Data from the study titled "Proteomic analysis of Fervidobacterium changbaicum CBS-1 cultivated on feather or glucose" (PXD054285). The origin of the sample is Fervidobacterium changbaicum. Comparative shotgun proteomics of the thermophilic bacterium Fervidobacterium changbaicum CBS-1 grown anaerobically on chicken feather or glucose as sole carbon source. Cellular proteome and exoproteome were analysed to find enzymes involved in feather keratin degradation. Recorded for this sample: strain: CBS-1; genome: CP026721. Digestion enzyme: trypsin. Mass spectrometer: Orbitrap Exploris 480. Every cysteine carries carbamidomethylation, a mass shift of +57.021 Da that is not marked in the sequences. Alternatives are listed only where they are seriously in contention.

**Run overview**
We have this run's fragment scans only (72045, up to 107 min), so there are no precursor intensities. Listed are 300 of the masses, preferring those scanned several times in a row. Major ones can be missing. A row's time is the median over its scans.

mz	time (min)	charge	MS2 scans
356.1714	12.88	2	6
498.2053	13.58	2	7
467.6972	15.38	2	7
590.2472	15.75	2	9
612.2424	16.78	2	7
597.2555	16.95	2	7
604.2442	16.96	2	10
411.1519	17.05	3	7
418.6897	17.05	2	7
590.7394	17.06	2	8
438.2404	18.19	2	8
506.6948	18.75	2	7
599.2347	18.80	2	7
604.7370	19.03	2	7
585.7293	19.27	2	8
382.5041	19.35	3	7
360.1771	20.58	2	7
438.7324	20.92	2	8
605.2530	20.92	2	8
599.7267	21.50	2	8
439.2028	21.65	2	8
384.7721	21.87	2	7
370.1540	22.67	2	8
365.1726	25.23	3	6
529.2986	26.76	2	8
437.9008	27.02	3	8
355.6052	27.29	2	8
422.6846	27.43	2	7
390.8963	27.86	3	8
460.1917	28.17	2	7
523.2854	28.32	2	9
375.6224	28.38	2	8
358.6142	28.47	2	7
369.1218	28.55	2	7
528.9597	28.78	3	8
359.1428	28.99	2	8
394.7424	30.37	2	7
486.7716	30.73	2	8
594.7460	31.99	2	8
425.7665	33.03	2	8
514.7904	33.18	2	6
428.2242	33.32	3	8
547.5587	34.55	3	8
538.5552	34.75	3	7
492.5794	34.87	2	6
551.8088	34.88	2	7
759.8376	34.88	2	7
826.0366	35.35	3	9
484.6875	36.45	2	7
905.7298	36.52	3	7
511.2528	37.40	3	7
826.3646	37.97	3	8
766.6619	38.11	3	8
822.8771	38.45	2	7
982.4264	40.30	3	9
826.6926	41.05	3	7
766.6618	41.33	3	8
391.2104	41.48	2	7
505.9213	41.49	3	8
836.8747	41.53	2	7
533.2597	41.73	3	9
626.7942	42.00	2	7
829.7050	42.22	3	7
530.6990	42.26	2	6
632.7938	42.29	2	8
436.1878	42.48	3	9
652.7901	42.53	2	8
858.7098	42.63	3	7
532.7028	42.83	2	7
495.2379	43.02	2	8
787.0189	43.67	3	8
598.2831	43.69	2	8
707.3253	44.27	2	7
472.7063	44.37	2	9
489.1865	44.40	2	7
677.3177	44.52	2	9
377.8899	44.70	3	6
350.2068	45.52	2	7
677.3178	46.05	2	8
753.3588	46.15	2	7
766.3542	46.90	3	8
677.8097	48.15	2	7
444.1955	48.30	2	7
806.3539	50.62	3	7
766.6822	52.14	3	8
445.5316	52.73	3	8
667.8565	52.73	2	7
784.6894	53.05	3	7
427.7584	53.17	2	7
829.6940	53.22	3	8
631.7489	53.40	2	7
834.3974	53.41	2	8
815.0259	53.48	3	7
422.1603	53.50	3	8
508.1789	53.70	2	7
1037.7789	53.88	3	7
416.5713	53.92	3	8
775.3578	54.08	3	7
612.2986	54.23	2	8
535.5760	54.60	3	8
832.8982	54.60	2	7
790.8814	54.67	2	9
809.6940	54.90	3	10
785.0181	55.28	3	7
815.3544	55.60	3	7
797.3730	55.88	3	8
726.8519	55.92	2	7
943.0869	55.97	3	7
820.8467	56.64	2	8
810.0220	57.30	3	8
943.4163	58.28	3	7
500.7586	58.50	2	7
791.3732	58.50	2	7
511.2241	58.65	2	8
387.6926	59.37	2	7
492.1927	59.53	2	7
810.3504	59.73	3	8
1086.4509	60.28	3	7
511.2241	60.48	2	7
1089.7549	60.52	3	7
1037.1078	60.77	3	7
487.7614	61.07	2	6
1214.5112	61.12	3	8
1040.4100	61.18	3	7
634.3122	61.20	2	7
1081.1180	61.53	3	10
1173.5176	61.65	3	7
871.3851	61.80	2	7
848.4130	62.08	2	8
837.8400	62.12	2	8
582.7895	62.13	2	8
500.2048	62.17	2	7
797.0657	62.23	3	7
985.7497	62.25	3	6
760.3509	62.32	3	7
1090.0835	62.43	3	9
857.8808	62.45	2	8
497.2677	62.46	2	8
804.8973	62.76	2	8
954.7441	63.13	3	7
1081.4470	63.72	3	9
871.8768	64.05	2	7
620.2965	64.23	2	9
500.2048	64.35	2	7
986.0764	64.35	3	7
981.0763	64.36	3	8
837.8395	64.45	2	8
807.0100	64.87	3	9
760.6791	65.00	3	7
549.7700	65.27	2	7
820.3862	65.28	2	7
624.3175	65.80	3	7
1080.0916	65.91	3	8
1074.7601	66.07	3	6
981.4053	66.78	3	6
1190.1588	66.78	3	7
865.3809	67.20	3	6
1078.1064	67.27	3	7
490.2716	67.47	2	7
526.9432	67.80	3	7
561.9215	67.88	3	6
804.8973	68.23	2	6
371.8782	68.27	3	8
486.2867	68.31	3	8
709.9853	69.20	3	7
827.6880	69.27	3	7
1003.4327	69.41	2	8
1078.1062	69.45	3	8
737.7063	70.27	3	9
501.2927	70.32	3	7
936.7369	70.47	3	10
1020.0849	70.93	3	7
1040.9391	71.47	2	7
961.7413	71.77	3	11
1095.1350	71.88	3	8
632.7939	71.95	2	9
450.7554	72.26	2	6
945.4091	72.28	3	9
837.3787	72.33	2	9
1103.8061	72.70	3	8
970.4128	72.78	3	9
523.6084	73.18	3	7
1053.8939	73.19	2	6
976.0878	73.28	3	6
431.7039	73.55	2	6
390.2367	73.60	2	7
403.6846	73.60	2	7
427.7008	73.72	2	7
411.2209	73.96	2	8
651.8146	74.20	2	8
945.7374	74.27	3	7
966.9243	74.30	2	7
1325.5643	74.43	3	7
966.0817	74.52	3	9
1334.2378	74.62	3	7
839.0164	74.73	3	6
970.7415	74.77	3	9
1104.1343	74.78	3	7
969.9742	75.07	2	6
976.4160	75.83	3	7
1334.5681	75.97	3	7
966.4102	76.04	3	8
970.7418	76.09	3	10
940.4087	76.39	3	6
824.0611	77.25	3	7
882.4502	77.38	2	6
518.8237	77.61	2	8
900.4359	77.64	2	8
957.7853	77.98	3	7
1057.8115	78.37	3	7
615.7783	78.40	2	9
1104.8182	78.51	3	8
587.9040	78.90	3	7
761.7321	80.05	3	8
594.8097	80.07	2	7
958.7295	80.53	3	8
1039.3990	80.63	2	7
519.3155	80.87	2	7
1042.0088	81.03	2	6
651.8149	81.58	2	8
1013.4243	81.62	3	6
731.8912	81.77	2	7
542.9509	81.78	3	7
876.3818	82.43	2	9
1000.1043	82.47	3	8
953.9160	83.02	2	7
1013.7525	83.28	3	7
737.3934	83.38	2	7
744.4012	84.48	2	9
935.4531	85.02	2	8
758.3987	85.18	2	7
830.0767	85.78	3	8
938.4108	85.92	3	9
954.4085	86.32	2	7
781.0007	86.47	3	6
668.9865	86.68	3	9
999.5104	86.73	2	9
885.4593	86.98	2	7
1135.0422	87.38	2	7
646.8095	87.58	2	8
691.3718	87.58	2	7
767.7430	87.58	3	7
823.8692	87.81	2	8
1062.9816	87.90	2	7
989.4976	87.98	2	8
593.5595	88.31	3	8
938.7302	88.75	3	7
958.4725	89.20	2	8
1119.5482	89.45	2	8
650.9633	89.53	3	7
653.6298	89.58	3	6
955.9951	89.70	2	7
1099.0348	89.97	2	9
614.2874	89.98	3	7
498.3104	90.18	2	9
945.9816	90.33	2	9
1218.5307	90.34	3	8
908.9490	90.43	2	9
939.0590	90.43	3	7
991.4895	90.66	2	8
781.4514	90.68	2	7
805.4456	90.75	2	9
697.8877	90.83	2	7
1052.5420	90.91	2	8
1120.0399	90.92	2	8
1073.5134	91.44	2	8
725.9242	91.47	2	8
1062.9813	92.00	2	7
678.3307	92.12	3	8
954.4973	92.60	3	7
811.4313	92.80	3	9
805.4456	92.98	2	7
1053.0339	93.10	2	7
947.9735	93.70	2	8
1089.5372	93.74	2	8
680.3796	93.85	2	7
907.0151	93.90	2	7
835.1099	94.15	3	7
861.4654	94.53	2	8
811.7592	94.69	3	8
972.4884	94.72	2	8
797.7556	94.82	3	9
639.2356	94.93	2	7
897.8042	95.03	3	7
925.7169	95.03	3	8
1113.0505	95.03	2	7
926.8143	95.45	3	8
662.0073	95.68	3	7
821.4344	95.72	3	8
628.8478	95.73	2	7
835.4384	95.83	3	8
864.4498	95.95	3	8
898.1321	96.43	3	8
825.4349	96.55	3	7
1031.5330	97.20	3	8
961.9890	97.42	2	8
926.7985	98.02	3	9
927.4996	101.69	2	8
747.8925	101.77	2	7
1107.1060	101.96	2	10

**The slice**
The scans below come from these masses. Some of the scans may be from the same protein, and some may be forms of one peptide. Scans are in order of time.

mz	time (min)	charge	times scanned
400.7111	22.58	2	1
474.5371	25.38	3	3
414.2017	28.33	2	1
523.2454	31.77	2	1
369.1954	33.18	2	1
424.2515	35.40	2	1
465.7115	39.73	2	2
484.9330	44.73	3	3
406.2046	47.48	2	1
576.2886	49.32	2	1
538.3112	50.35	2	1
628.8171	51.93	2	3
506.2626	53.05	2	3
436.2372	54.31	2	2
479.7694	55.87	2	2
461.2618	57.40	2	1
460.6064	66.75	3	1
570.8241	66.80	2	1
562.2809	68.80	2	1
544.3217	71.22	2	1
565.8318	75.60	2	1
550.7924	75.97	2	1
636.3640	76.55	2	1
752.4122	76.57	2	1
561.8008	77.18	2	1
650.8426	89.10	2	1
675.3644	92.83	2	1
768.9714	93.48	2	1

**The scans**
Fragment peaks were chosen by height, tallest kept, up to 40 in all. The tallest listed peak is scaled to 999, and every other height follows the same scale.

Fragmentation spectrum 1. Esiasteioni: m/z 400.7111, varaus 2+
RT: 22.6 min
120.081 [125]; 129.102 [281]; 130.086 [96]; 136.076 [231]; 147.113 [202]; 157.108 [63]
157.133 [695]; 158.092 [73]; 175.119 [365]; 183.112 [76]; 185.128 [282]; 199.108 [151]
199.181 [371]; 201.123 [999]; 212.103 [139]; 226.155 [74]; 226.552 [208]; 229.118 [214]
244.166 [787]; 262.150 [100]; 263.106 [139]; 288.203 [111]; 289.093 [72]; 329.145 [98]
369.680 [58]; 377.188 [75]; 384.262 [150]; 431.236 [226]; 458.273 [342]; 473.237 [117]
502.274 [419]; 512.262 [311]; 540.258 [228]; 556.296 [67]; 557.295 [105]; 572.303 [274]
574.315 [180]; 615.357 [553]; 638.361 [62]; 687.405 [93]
Potential peptides:
1. DLVNDPK - leaning
Interpreted peaks:
a2	201.123
y2	244.166
y1-18	129.102
y5	572.303
b2	229.118
y1	147.113
y4	473.237
internal VND	329.145
y1-17	130.086
y2-18	226.155

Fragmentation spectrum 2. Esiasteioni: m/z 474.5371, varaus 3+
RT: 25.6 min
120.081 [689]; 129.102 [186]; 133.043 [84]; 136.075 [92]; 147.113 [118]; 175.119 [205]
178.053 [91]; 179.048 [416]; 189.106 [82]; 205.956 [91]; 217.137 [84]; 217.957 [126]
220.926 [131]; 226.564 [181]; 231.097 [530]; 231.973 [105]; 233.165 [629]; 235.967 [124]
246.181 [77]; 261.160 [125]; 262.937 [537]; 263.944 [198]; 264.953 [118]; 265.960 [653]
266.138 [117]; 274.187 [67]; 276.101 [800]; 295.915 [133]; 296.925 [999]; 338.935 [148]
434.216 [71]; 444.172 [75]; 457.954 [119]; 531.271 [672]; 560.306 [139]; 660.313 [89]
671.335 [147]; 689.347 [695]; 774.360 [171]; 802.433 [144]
Potential peptides: unassigned

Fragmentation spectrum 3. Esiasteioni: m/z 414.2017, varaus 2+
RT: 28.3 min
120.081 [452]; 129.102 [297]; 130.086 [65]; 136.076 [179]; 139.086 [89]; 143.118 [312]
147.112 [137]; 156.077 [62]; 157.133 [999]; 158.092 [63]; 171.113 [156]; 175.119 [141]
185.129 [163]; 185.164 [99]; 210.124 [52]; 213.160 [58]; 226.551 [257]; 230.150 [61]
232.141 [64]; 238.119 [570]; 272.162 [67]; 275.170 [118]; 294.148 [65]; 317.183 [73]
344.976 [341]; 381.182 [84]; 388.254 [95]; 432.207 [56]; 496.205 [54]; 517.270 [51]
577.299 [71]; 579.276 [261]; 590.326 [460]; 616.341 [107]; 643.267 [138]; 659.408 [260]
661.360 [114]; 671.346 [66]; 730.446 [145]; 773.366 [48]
Potential peptides:
1. AIFDSM(+15.99)K - confident
Interpreted peaks:
a2	157.133
imm. F	120.081
y1-18	129.102
y5-64	579.276
b2	185.129
y5	643.267
y1	147.112
y3	381.182
y3-64	317.183
y1-17	130.086
y2	294.148
y2-64	230.150
y4-64	432.207
y4	496.205

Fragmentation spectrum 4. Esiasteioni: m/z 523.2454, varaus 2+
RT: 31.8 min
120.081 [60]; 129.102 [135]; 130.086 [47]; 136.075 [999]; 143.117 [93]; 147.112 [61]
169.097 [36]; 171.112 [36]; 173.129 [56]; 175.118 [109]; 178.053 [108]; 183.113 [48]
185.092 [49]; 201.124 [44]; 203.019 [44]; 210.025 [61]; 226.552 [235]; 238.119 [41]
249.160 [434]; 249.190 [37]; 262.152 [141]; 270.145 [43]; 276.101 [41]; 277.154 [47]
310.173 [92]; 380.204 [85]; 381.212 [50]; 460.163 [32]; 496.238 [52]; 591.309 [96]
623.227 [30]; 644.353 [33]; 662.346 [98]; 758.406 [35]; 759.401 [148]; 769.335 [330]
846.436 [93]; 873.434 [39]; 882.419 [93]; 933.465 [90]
Potential peptides:
1. YLGTDDAYK - confident
Interpreted peaks:
imm. Y	136.075
a2	249.160
y7	769.335
y1-18	129.102
y8	882.419
internal LG-28	143.117
y2	310.173
y1	147.112
y4	496.238
y3	381.212
y1-17	130.086
b2	277.154
internal LG	171.112

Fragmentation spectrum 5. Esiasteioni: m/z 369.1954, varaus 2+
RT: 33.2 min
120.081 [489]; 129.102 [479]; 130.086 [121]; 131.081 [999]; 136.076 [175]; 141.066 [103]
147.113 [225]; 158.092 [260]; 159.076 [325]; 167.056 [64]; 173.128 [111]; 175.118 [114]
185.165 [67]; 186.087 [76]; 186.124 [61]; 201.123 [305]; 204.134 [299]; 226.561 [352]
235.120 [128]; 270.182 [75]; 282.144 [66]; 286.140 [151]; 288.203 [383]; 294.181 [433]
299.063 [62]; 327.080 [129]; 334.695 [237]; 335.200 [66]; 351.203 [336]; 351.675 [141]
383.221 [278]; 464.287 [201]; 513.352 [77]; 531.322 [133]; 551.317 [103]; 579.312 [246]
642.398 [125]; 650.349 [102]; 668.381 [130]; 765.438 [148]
Potential peptides: not identified

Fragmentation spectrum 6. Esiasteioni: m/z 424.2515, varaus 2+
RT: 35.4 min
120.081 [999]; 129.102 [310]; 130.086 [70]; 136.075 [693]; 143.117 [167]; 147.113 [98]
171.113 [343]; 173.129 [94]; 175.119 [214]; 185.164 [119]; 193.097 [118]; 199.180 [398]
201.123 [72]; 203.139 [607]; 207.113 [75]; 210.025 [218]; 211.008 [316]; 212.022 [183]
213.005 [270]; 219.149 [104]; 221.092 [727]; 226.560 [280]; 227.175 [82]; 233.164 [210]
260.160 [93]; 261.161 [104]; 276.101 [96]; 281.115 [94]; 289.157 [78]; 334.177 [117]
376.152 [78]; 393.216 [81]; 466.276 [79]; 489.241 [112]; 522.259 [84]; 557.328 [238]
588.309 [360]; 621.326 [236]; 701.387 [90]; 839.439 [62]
Potential peptides:
1. LIVEM(+15.99)VK - fairly confident
Interpreted peaks:
a2	199.180
y1-18	129.102
y5-64	557.328
y5	621.326
y1	147.113
b6	701.387
y4	522.259
b2	227.175
y3	393.216
y1-17	130.086

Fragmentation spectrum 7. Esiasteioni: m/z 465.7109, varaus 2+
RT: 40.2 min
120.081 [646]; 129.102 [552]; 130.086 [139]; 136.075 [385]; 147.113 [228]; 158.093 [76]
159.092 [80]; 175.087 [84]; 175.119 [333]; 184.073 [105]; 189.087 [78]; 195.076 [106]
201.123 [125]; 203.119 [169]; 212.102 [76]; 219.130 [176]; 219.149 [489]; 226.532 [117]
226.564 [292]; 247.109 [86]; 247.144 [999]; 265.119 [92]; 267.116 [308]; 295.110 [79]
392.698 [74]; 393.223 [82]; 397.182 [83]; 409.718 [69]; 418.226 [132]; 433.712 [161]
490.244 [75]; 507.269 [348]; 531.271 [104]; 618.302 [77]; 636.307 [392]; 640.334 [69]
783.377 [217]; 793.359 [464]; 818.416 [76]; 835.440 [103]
Potential peptides:
1. M(+15.99)FENAFR - fairly confident
Interpreted peaks:
imm. F	120.081
y5	636.307
y4	507.269
y1	175.119
a2	267.116
y6	783.377
precursor-64^2+	433.712
y3	393.223
b2	295.110
y5-18	618.302
y1-17	158.093
y4-17	490.244

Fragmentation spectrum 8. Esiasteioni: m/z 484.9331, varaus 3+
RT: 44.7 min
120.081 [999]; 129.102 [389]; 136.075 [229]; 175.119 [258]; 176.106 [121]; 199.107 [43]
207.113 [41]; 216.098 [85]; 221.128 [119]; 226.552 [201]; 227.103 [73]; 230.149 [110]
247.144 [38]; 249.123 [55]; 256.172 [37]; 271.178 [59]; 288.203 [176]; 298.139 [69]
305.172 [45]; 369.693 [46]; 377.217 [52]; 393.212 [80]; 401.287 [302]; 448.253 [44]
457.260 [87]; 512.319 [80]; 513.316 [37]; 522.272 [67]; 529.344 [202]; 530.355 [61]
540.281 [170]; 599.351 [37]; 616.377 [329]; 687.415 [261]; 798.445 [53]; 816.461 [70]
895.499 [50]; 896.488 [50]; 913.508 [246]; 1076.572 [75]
Potential peptides:
1. FTKYPEASQIIR - confident
Interpreted peaks:
imm. F	120.081
y5	616.377
y3	401.287
y6	687.415
y1	175.119
y8	913.508
imm. Y	136.075
y4	529.344
y2	288.203
b4	540.281
a2	221.128
internal TK	230.149
y8^2+	457.260
internal SQ	216.098
y4-17	512.319
internal TKY	393.212
y9	1076.572
internal PE	227.103
y7	816.461
internal PEA	298.139
b4-18	522.272
y2-17	271.178
b2	249.123
y7-18	798.445
b3	377.217
y8-18	895.499
y8-17	896.488
y8-18^2+	448.253
internal PE-28	199.107
y5-17	599.351

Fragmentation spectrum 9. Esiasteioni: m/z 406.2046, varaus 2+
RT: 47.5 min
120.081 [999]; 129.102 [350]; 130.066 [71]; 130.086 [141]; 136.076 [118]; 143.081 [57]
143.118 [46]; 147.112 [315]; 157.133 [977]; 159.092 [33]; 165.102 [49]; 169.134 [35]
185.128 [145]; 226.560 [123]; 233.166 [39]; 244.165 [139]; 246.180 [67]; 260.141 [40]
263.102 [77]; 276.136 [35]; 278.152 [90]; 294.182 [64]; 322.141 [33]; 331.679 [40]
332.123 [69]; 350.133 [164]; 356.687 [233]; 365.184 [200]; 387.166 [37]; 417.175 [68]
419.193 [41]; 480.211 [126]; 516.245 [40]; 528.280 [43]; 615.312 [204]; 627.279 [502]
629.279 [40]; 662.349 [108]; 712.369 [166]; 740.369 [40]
Compared with scan 3, this peptide measures about 15.99 Da lighter. Recurring here: scan 3's b2 and y1. Shifted by that mass: that scan's y2 to 278.152, y3 to 365.184, y4 to 480.211, y5 to 627.279.
Potential peptides:
1. AIFDSMK - confident
Interpreted peaks:
imm. F	120.081
a2	157.133
y5	627.279
y1-18	129.102
y1	147.112
y3	365.184
internal FDS	350.133
b2	185.128
y1-17	130.086
y4	480.211
y2	278.152
internal FD	263.102
internal FDS-18	332.123
b5-18	516.245
y2-18	260.141
y6	740.369

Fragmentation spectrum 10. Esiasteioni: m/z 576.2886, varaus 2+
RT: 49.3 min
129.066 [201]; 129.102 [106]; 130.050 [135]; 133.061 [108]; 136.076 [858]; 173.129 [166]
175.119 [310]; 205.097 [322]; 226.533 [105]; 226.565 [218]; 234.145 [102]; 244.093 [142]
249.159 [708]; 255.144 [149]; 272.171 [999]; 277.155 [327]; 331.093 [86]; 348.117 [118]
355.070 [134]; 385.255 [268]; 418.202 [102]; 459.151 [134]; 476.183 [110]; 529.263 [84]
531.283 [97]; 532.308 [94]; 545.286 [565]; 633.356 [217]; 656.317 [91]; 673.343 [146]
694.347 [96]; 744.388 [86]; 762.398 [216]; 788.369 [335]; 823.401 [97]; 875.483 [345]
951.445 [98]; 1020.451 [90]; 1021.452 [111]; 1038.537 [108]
Potential peptides:
1. SLQEYIGADR - fairly confident
Interpreted peaks:
imm. Y	136.076
y1	175.119
a2	173.129
internal GAD	244.093
y4	418.202
y8	951.445
y7	823.401
y5	531.283
y6	694.347
Likely interfering peptide: LYLETGGAISK, charge 2, m/z 576.32; its peaks: y2 234.145, b2 277.155, y6 532.308, y7 633.356, y8 762.398, y9 875.483, y10 1038.537

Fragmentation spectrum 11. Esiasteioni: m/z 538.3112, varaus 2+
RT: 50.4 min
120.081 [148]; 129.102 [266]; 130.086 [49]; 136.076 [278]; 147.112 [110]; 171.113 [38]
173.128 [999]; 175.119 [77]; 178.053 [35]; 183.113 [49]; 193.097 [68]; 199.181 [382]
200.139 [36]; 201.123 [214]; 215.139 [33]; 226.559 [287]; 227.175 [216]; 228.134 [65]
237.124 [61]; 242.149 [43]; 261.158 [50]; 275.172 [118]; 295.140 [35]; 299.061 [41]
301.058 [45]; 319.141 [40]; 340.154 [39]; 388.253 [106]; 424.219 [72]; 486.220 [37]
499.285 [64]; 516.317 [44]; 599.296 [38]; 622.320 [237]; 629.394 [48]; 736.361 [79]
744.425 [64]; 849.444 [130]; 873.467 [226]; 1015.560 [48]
Potential peptides:
1. LLLNPTYNK - confident
Interpreted peaks:
a2	199.181
imm. Y	136.076
y1-18	129.102
y5	622.320
b2	227.175
y7	849.444
y1	147.112
y6	736.361
y3	424.219
y2	261.158
y1-17	130.086

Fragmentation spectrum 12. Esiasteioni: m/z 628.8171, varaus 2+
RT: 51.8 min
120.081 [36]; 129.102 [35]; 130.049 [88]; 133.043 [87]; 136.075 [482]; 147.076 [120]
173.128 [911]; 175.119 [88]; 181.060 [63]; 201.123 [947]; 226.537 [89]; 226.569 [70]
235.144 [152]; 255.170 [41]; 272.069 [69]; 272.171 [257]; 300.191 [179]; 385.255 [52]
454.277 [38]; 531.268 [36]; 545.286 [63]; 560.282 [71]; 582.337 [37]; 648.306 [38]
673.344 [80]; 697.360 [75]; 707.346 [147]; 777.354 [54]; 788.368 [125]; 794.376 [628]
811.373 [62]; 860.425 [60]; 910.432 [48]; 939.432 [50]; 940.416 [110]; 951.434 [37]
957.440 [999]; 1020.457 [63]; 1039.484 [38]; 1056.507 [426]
Potential peptides:
1. SLVYSFRQEQ - confident
Interpreted peaks:
y7	957.440
b2	201.123
a2	173.128
y6	794.376
imm. Y	136.075
y8	1056.507
b3	300.191
y5	707.346
y1	147.076
y7-17	940.416
y1-17	130.049
b6	697.360
y4	560.282
y6-17	777.354
y7-18	939.432
y8-17	1039.484
imm. F	120.081

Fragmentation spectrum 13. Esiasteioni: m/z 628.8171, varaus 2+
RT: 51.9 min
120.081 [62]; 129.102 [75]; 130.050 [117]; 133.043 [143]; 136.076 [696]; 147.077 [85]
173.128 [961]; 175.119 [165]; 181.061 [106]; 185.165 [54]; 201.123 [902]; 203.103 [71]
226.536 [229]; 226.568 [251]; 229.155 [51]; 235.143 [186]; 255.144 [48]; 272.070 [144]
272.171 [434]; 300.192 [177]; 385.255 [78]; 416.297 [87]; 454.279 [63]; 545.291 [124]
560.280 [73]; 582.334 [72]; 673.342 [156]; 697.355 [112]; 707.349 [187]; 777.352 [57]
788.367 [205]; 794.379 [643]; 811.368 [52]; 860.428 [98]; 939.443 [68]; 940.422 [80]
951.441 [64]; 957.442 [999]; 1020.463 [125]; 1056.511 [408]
The same precursor as scan 12 and at about the same time. Recurring here: scan 12's b3, b6, y1, y4, y5, y6, y7 and y8.
Potential peptides:
1. SLVYSFRQEQ - confident
Interpreted peaks:
y7	957.442
a2	173.128
b2	201.123
imm. Y	136.076
y6	794.379
y8	1056.511
y5	707.349
b3	300.192
y1-17	130.050
b6	697.355
y1	147.077
y7-17	940.422
y4	560.280
imm. F	120.081
y6-17	777.352

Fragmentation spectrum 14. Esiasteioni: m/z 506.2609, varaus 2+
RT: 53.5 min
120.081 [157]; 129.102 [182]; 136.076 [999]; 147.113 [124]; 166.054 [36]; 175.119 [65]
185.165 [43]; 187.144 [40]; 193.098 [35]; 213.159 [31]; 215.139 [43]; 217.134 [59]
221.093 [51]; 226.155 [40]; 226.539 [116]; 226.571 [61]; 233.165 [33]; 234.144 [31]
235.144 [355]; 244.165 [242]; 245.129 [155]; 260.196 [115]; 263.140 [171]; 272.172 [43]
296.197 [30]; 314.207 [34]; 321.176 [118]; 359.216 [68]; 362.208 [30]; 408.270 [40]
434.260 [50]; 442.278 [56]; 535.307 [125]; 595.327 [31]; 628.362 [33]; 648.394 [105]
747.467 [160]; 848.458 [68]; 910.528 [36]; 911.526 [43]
Potential peptides:
1. YGYDLGVPK - confident
Interpreted peaks:
imm. Y	136.076
y2	244.165
y1-18	129.102
y1	147.113
y8	848.458
b2	221.093
y2-18	226.155
a2	193.098
y6	628.362
Likely interfering peptide: VYVITISSK, charge 2, m/z 505.30; its peaks: y2 234.144, b2 263.140, y3 321.176, b3 362.208, y4 434.260, y5 535.307, y6 648.394, y7 747.467, y8 910.528

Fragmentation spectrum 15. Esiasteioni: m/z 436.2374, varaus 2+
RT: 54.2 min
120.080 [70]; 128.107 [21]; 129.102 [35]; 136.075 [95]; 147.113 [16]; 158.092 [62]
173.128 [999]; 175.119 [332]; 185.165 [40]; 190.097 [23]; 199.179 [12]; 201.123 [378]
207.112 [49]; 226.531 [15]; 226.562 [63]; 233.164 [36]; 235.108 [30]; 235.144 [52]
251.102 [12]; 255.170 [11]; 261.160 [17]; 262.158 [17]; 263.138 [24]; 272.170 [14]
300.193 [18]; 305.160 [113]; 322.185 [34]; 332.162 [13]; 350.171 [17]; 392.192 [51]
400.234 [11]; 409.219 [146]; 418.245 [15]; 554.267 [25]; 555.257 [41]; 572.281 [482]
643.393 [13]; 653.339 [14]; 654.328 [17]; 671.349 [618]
Compared with scan 12, this peptide measures about 385.16 Da lighter. Shared peaks include that scan's b2 and b3. Moved by the same mass: that scan's y4 to 175.119 (y1 here), y5 to 322.185 (y2 here), y6 to 409.219 (y3 here), y7 to 572.281 (y4 here), y8 to 671.349 (y5 here).
Potential peptides:
1. SLVYSFR - confident
Interpreted peaks:
a2	173.128
y5	671.349
y4	572.281
b2	201.123
y1	175.119
y3	409.219
y2-17	305.160
imm. Y	136.075
imm. F	120.080
y1-17	158.092
internal VY-28	235.144
y3-17	392.192
internal SF-28	207.112
y4-17	555.257
y2	322.185
internal SF	235.108
y4-18	554.267
internal VY	263.138
b3	300.193
internal VYS	350.171
y5-17	654.328
y5-18	653.339
internal VYS-18	332.162
internal YS	251.102

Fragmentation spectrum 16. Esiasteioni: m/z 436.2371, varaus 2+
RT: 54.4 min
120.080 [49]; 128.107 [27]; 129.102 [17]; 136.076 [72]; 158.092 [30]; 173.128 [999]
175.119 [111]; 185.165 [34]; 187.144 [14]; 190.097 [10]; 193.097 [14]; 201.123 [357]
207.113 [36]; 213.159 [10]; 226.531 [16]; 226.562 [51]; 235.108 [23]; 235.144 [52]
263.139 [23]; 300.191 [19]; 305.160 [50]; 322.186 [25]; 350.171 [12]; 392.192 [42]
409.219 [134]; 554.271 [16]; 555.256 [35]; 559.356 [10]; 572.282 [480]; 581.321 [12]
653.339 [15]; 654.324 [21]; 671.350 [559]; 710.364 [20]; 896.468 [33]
The same precursor as scan 15 and at about the same time. Shared peaks include scan 15's b2, b3, y1, y2, y3, y4 and y5.
Potential peptides:
1. SLVYSFR - confident
Interpreted peaks:
a2	173.128
y5	671.350
y4	572.282
b2	201.123
y3	409.219
y1	175.119
imm. Y	136.076
internal VY-28	235.144
y2-17	305.160
imm. F	120.080
y3-17	392.192
internal SF-28	207.113
y4-17	555.256
internal LV-28	185.165
y1-17	158.092
y2	322.186
internal SF	235.108
internal VY	263.139
y5-17	654.324
b3	300.191
y4-18	554.271
y5-18	653.339
internal VYS	350.171
internal LV	213.159

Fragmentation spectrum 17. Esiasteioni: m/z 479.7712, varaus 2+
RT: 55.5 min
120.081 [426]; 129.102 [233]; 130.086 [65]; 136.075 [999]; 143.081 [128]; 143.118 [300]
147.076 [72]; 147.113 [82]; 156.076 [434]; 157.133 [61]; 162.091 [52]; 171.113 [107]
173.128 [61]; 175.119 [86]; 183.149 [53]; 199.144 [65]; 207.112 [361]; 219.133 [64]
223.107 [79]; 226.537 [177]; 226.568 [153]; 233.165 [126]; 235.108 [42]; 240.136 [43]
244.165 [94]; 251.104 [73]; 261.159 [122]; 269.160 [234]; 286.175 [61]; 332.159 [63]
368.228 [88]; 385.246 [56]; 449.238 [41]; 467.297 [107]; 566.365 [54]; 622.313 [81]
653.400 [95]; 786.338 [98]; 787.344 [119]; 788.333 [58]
Potential peptides:
1. AAYSVVVLH - confident
Interpreted peaks:
imm. Y	136.075
y1	156.076
y2	269.160
b2	143.081
y4	467.297
y6	653.400
y3	368.228
internal SVV	286.175
internal SVVV	385.246
y5	566.365
internal YSVV	449.238

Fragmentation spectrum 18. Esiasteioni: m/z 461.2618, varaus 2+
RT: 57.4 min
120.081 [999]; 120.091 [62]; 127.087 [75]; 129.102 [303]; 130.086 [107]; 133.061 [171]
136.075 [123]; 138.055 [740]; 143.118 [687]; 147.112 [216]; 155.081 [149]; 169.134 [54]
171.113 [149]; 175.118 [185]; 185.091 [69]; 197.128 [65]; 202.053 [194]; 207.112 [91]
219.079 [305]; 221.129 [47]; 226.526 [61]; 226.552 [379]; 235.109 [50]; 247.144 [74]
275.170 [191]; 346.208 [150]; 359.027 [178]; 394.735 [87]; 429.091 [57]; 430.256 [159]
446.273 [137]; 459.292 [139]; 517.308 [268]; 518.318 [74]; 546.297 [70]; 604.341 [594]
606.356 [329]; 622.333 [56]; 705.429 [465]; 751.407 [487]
Potential peptides:
1. GIFSASLAR - confident
Interpreted peaks:
imm. F	120.081
a2	143.118
y6	604.341
y7	751.407
y5	517.308
y1	175.118
b2	171.113
y4	446.273
Likely interfering peptide: AM(+15.99)VFLAGAK, charge 2, m/z 462.25; its peaks: y1 147.112, b2 219.079, y3 275.170, y4 346.208, y5 459.292, y6 606.356, y7 705.429

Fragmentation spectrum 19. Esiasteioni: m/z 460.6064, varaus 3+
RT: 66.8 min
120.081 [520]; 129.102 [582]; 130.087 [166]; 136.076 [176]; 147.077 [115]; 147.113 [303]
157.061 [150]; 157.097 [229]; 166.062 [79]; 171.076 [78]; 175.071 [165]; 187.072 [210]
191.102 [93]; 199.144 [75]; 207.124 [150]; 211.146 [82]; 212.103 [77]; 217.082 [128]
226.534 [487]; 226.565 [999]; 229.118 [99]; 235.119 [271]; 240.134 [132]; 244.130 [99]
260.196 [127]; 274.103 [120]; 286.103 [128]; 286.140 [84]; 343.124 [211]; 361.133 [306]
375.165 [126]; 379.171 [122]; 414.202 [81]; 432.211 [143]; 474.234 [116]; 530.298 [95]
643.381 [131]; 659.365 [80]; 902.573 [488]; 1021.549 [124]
Potential peptides:
1. VGSPHPLFTALIK - fairly confident
Interpreted peaks:
a2	129.102
imm. F	120.081
y8	902.573
y1	147.113
b2	157.097
y1-17	130.087
internal PLFTAL	643.381
y2	260.196
internal GSPH	379.171
b3	244.130
internal PLFTA	530.298

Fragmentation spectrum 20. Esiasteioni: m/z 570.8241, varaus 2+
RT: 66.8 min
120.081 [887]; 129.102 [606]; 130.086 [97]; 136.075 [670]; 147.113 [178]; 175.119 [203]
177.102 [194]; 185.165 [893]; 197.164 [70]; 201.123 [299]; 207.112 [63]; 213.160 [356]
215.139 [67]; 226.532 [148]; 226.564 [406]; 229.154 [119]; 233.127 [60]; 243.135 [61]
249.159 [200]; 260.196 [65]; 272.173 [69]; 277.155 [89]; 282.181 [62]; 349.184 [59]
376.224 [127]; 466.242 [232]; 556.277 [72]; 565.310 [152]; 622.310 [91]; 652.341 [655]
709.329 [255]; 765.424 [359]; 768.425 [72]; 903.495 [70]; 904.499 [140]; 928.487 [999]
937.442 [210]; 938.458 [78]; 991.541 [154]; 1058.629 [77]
Potential peptides:
1. LVYLSVGAYR - confident
Interpreted peaks:
y8	928.487
a2	185.165
imm. Y	136.075
y6	652.341
y7	765.424
b2	213.160
internal LS	201.123
y4	466.242
y1	175.119
internal YL-28	249.159
y5	565.310
b3	376.224
internal YL	277.155

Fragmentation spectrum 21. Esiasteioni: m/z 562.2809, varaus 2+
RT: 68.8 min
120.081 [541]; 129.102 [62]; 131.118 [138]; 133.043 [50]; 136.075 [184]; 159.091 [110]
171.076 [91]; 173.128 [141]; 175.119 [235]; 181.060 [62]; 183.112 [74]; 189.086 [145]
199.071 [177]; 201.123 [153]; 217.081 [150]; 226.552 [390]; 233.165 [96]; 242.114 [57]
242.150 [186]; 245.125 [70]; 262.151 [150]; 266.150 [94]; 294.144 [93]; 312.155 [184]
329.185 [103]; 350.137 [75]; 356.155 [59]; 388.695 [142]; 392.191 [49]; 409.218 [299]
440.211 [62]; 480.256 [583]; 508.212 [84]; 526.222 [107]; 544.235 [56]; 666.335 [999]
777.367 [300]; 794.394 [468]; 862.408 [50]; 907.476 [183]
Potential peptides:
1. ESLQWAFSR - confident
Interpreted peaks:
y5	666.335
y4	480.256
imm. F	120.081
y6	794.394
y6-17	777.367
y3	409.218
y1	175.119
internal LQ	242.150
b3-18	312.155
y7	907.476
b2-18	199.071
internal SL	201.123
y2	262.151
b2	217.081
a2	189.086
y6-18^2+	388.695
internal SL-28	173.128
imm. W	159.091
internal SL-18	183.112
y2-17	245.125
b4-18	440.211
b7	862.408
y3-17	392.191

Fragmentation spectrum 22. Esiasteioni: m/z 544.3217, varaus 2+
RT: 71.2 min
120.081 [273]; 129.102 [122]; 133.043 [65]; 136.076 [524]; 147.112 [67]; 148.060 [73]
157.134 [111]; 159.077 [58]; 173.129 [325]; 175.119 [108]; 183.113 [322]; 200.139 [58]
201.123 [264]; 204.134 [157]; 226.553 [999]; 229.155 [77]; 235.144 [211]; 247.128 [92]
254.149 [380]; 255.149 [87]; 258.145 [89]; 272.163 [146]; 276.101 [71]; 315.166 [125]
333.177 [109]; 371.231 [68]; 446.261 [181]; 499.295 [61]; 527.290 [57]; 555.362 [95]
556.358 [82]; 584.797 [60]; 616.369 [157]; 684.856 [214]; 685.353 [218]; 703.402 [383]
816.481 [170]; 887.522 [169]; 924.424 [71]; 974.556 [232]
Potential peptides:
1. LSALSAVLEGK - confident
Interpreted peaks:
y7	703.402
b3-18	254.149
a2	173.129
b2-18	183.113
b2	201.123
y10	974.556
y4	446.261
y8	816.481
y9	887.522
y2	204.134
y6	616.369
b3	272.163
y3-18	315.166
y1-18	129.102
y3	333.177
internal SAV	258.145
internal LSAV	371.231
y1	147.112
internal SA	159.077

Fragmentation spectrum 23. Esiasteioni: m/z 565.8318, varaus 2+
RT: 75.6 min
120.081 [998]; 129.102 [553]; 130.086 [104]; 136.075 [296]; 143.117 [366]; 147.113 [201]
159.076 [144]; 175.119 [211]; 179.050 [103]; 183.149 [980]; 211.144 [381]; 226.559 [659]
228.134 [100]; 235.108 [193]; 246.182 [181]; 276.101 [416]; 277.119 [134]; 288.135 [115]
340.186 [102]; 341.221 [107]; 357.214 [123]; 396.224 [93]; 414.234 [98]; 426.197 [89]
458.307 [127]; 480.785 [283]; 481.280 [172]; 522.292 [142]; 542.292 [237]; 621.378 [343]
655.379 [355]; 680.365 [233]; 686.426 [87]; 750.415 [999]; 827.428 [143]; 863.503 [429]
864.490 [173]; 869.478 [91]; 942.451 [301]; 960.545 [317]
Potential peptides:
1. GIPIEYGLIR - confident
Interpreted peaks:
y6	750.415
y7	863.503
a2	143.117
y5	621.378
y8	960.545
imm. Y	136.075
y8^2+	480.785
y1	175.119
y4	458.307
internal PIE	340.186

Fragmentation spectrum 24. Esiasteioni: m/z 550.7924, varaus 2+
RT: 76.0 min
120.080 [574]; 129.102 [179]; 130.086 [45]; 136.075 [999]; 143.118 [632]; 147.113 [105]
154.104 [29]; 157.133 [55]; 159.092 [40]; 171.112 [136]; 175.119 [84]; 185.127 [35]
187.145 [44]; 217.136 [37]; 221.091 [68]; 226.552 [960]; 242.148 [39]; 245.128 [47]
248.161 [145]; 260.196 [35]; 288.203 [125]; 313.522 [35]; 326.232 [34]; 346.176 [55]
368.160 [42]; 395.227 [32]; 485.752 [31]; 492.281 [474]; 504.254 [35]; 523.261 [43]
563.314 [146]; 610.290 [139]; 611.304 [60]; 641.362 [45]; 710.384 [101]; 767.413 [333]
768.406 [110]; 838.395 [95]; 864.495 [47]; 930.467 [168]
Potential peptides:
1. GIYGFAPFTK - confident
Interpreted peaks:
imm. Y	136.075
a2	143.118
imm. F	120.080
y4	492.281
y7	767.413
y1-18	129.102
y8	930.467
y5	563.314
y2	248.161
b2	171.112
y1	147.113
y6	710.384
internal YG	221.091
internal PFT	346.176
internal PF	245.128
y1-17	130.086
internal YGF	368.160
y3	395.227

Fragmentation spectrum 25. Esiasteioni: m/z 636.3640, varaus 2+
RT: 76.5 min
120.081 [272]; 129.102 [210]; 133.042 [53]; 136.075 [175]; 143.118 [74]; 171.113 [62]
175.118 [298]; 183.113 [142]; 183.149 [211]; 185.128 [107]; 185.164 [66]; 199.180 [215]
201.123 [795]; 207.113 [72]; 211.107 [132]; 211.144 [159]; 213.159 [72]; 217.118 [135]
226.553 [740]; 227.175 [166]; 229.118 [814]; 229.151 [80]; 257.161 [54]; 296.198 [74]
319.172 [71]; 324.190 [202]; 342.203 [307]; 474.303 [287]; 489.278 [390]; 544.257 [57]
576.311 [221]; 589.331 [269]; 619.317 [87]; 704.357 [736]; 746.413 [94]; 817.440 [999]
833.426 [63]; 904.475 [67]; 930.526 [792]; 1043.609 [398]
Potential peptides:
1. EVILIDDSIVR - confident
Interpreted peaks:
y7	817.440
b2	229.118
a2	201.123
y8	930.526
y6	704.357
y9	1043.609
b3	342.203
y1	175.118
y4	474.303
y5	589.331
internal IL-28	199.180
b3-18	324.190
internal IL	227.175
b2-18	211.107
internal VI	213.159
internal VI-28	185.164
y2-17	257.161

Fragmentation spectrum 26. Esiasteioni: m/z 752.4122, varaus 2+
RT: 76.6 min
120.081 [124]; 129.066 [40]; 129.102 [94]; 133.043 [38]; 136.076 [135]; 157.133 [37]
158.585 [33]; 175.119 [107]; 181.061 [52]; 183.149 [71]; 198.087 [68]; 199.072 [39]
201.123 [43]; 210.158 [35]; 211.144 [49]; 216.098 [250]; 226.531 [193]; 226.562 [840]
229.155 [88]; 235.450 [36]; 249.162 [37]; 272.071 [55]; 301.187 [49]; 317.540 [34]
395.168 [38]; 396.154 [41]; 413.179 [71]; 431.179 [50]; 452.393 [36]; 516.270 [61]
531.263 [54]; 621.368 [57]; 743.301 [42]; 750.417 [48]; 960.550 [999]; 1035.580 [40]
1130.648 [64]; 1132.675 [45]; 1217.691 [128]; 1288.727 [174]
Compared with scan 23, this peptide measures about 373.16 Da heavier. Shared peaks include that scan's y1, y5, y6 and y8.
Potential peptides:
1. SQASGIPIEYGLIR - confident
Interpreted peaks:
y8	960.550
b2	216.098
y12	1288.727
imm. Y	136.076
y11	1217.691
y1	175.119
internal IP-28	183.149
b5-18	413.179
b2-18	198.087
y10	1130.648
y5	621.368
internal IP	211.144
y6	750.417
b2-17	199.072

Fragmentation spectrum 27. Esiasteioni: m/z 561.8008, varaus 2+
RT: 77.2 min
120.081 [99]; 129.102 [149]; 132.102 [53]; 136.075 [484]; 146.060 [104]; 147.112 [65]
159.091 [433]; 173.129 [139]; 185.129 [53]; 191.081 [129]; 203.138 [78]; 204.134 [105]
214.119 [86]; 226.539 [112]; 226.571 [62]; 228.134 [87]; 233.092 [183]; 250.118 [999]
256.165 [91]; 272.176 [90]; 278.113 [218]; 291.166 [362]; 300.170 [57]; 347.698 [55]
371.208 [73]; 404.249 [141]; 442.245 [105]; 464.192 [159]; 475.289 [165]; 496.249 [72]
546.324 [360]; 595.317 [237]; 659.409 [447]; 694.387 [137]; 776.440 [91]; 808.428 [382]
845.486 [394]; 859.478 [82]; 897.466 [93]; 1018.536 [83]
Potential peptides:
1. NYWLAAISGK - confident
Interpreted peaks:
a2	250.118
imm. Y	136.075
y7	659.409
imm. W	159.091
y8	845.486
y3	291.166
y6	546.324
b2	278.113
y5	475.289
b3	464.192
y1-18	129.102
y4	404.249
y2	204.134
internal WLAA	442.245
internal LAA	256.165
internal WL-28	272.176
internal WLA	371.208
y1	147.112
internal WL	300.170
internal LA	185.129

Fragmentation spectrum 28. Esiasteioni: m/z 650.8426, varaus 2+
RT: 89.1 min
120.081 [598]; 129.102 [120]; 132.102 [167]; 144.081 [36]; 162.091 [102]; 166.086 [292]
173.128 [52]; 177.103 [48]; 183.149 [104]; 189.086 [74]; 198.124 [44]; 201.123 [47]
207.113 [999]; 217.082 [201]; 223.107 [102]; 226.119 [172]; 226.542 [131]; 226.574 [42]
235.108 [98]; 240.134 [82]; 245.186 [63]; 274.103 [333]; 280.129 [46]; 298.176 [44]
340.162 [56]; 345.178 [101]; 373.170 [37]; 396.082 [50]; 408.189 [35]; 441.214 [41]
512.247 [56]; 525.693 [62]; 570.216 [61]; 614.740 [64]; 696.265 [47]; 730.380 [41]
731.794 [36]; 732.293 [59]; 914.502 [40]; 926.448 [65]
Potential peptides:
1. ASVEAIVSYFSK - tentative
Interpreted peaks:
imm. F	120.081
y1-18	129.102
b3-18	240.134
y6	730.380
y8	914.502

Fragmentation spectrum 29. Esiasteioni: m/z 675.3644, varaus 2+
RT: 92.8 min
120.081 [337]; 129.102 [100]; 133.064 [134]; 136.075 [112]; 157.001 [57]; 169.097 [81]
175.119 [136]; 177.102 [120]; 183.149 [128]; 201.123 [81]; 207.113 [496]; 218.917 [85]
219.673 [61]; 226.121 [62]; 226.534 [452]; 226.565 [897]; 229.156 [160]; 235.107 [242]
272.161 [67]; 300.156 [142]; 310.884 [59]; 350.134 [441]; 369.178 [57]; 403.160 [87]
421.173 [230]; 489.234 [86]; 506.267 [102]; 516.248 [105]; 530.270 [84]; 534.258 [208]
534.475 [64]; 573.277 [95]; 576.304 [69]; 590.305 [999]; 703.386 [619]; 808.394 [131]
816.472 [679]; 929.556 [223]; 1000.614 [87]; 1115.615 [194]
Potential peptides:
1. SFDALIIPGGFGR - confident
Interpreted peaks:
y6	590.305
y8	816.472
y7	703.386
a2	207.113
b3	350.134
imm. F	120.081
b2	235.107
b4	421.173
y9	929.556
b5	534.258
y11	1115.615
internal DAL	300.156
y1	175.119
b5-18	516.248
y6-17	573.277
b4-18	403.160

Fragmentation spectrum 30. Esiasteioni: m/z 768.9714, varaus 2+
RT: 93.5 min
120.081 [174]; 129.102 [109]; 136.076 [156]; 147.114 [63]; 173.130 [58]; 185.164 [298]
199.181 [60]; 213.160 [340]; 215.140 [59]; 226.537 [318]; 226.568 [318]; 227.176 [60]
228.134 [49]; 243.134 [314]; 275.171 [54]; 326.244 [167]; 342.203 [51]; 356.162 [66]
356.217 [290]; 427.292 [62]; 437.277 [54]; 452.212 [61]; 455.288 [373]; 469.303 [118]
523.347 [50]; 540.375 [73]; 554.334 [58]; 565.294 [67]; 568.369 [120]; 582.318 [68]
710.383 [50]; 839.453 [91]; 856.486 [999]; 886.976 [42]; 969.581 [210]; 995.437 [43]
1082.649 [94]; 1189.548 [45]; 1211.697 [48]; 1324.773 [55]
Potential peptides:
1. VILELIPSGNLLQK - confident
Interpreted peaks:
y8	856.486
b4	455.288
b2	213.160
internal LE	243.134
a2	185.164
internal ILE	356.217
y9	969.581
b3	326.244
b5	568.369
internal ILEL	469.303
y1-18	129.102
y10	1082.649
y8-17	839.453
a5	540.375
y1	147.114
a4	427.292
internal IL	227.176
internal IL-28	199.181
internal LE-28	215.140
y12	1324.773
b4-18	437.277
y2	275.171
internal NL	228.134
y11	1211.697

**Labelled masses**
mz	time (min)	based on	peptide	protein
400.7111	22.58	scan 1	DLVNDPK (uncertain)	ABC transporter substrate-binding protein (A0ABX5QR62), if the peptide is right
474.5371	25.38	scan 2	no label	-
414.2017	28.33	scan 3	AIFDSM(+15.99)K	ABC transporter substrate-binding protein (A0ABX5QR62)
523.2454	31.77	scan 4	YLGTDDAYK	pyrG
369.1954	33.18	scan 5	no label	-
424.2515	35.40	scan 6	LIVEM(+15.99)VK	purF
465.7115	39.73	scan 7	M(+15.99)FENAFR	ECF transporter S component (A0ABX5QS36)
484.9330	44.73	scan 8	FTKYPEASQIIR	ABC transporter substrate-binding protein (A0ABX5QR62)
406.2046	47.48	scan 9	AIFDSMK	ABC transporter substrate-binding protein (A0ABX5QR62)
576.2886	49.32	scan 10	SLQEYIGADR	purF
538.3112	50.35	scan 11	LLLNPTYNK	ABC transporter substrate-binding protein (A0ABX5QR62)
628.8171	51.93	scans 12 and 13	SLVYSFRQEQ	ECF transporter S component (A0ABX5QS36)
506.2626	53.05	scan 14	YGYDLGVPK	ABC transporter substrate-binding protein (A0ABX5QR62)
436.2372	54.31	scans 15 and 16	SLVYSFR	ECF transporter S component (A0ABX5QS36)
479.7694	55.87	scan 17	AAYSVVVLH	purF
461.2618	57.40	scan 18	GIFSASLAR	pyrG
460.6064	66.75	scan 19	VGSPHPLFTALIK	pyrG
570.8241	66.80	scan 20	LVYLSVGAYR	purF
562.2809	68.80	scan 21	ESLQWAFSR	purF
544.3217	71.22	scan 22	LSALSAVLEGK	purF
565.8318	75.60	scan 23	GIPIEYGLIR	purF
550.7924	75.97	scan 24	GIYGFAPFTK	ABC transporter substrate-binding protein (A0ABX5QR62)
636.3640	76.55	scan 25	EVILIDDSIVR	purF
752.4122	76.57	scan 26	SQASGIPIEYGLIR	purF
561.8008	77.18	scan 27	NYWLAAISGK	ABC transporter substrate-binding protein (A0ABX5QR62)
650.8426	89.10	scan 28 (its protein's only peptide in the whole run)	ASVEAIVSYFSK (uncertain)	Uncharacterized protein (A0ABX5QSU9), if the peptide is right (rests on one peptide)
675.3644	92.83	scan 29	SFDALIIPGGFGR	pyrG
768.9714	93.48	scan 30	VILELIPSGNLLQK	ABC transporter substrate-binding protein (A0ABX5QR62)

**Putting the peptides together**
- Scans 3, 8, 9, 11, 14, 24, 27 and 30: 7 peptides of ABC transporter substrate-binding protein (CBS1_03705, A0ABX5QR62). These scans cover residues 54-67, 162-170, 186-195, 353-361, 368-374 and 382-403 of its 423 residues. Scan 1 may belong here too.
- Scans 4, 18, 19 and 29: 4 peptides of CTP synthase (pyrG, A0ABX5QUF2). These scans cover residues 19-27, 290-298, 334-346 and 506-518 of its 525 residues.
- Scans 6, 10, 17, 20, 21, 22, 23, 25 and 26: 9 peptides of Amidophosphoribosyltransferase (purF, A0ABX5QTJ0). These scans cover residues 138-146, 149-157, 285-298, 320-341, 347-353 and 394-413 of its 435 residues.
- Scans 7, 12, 13, 15 and 16: 3 peptides of ECF transporter S component (CBS1_05935, A0ABX5QS36). These scans cover residues 96-102 and 182-191 of its 191 residues.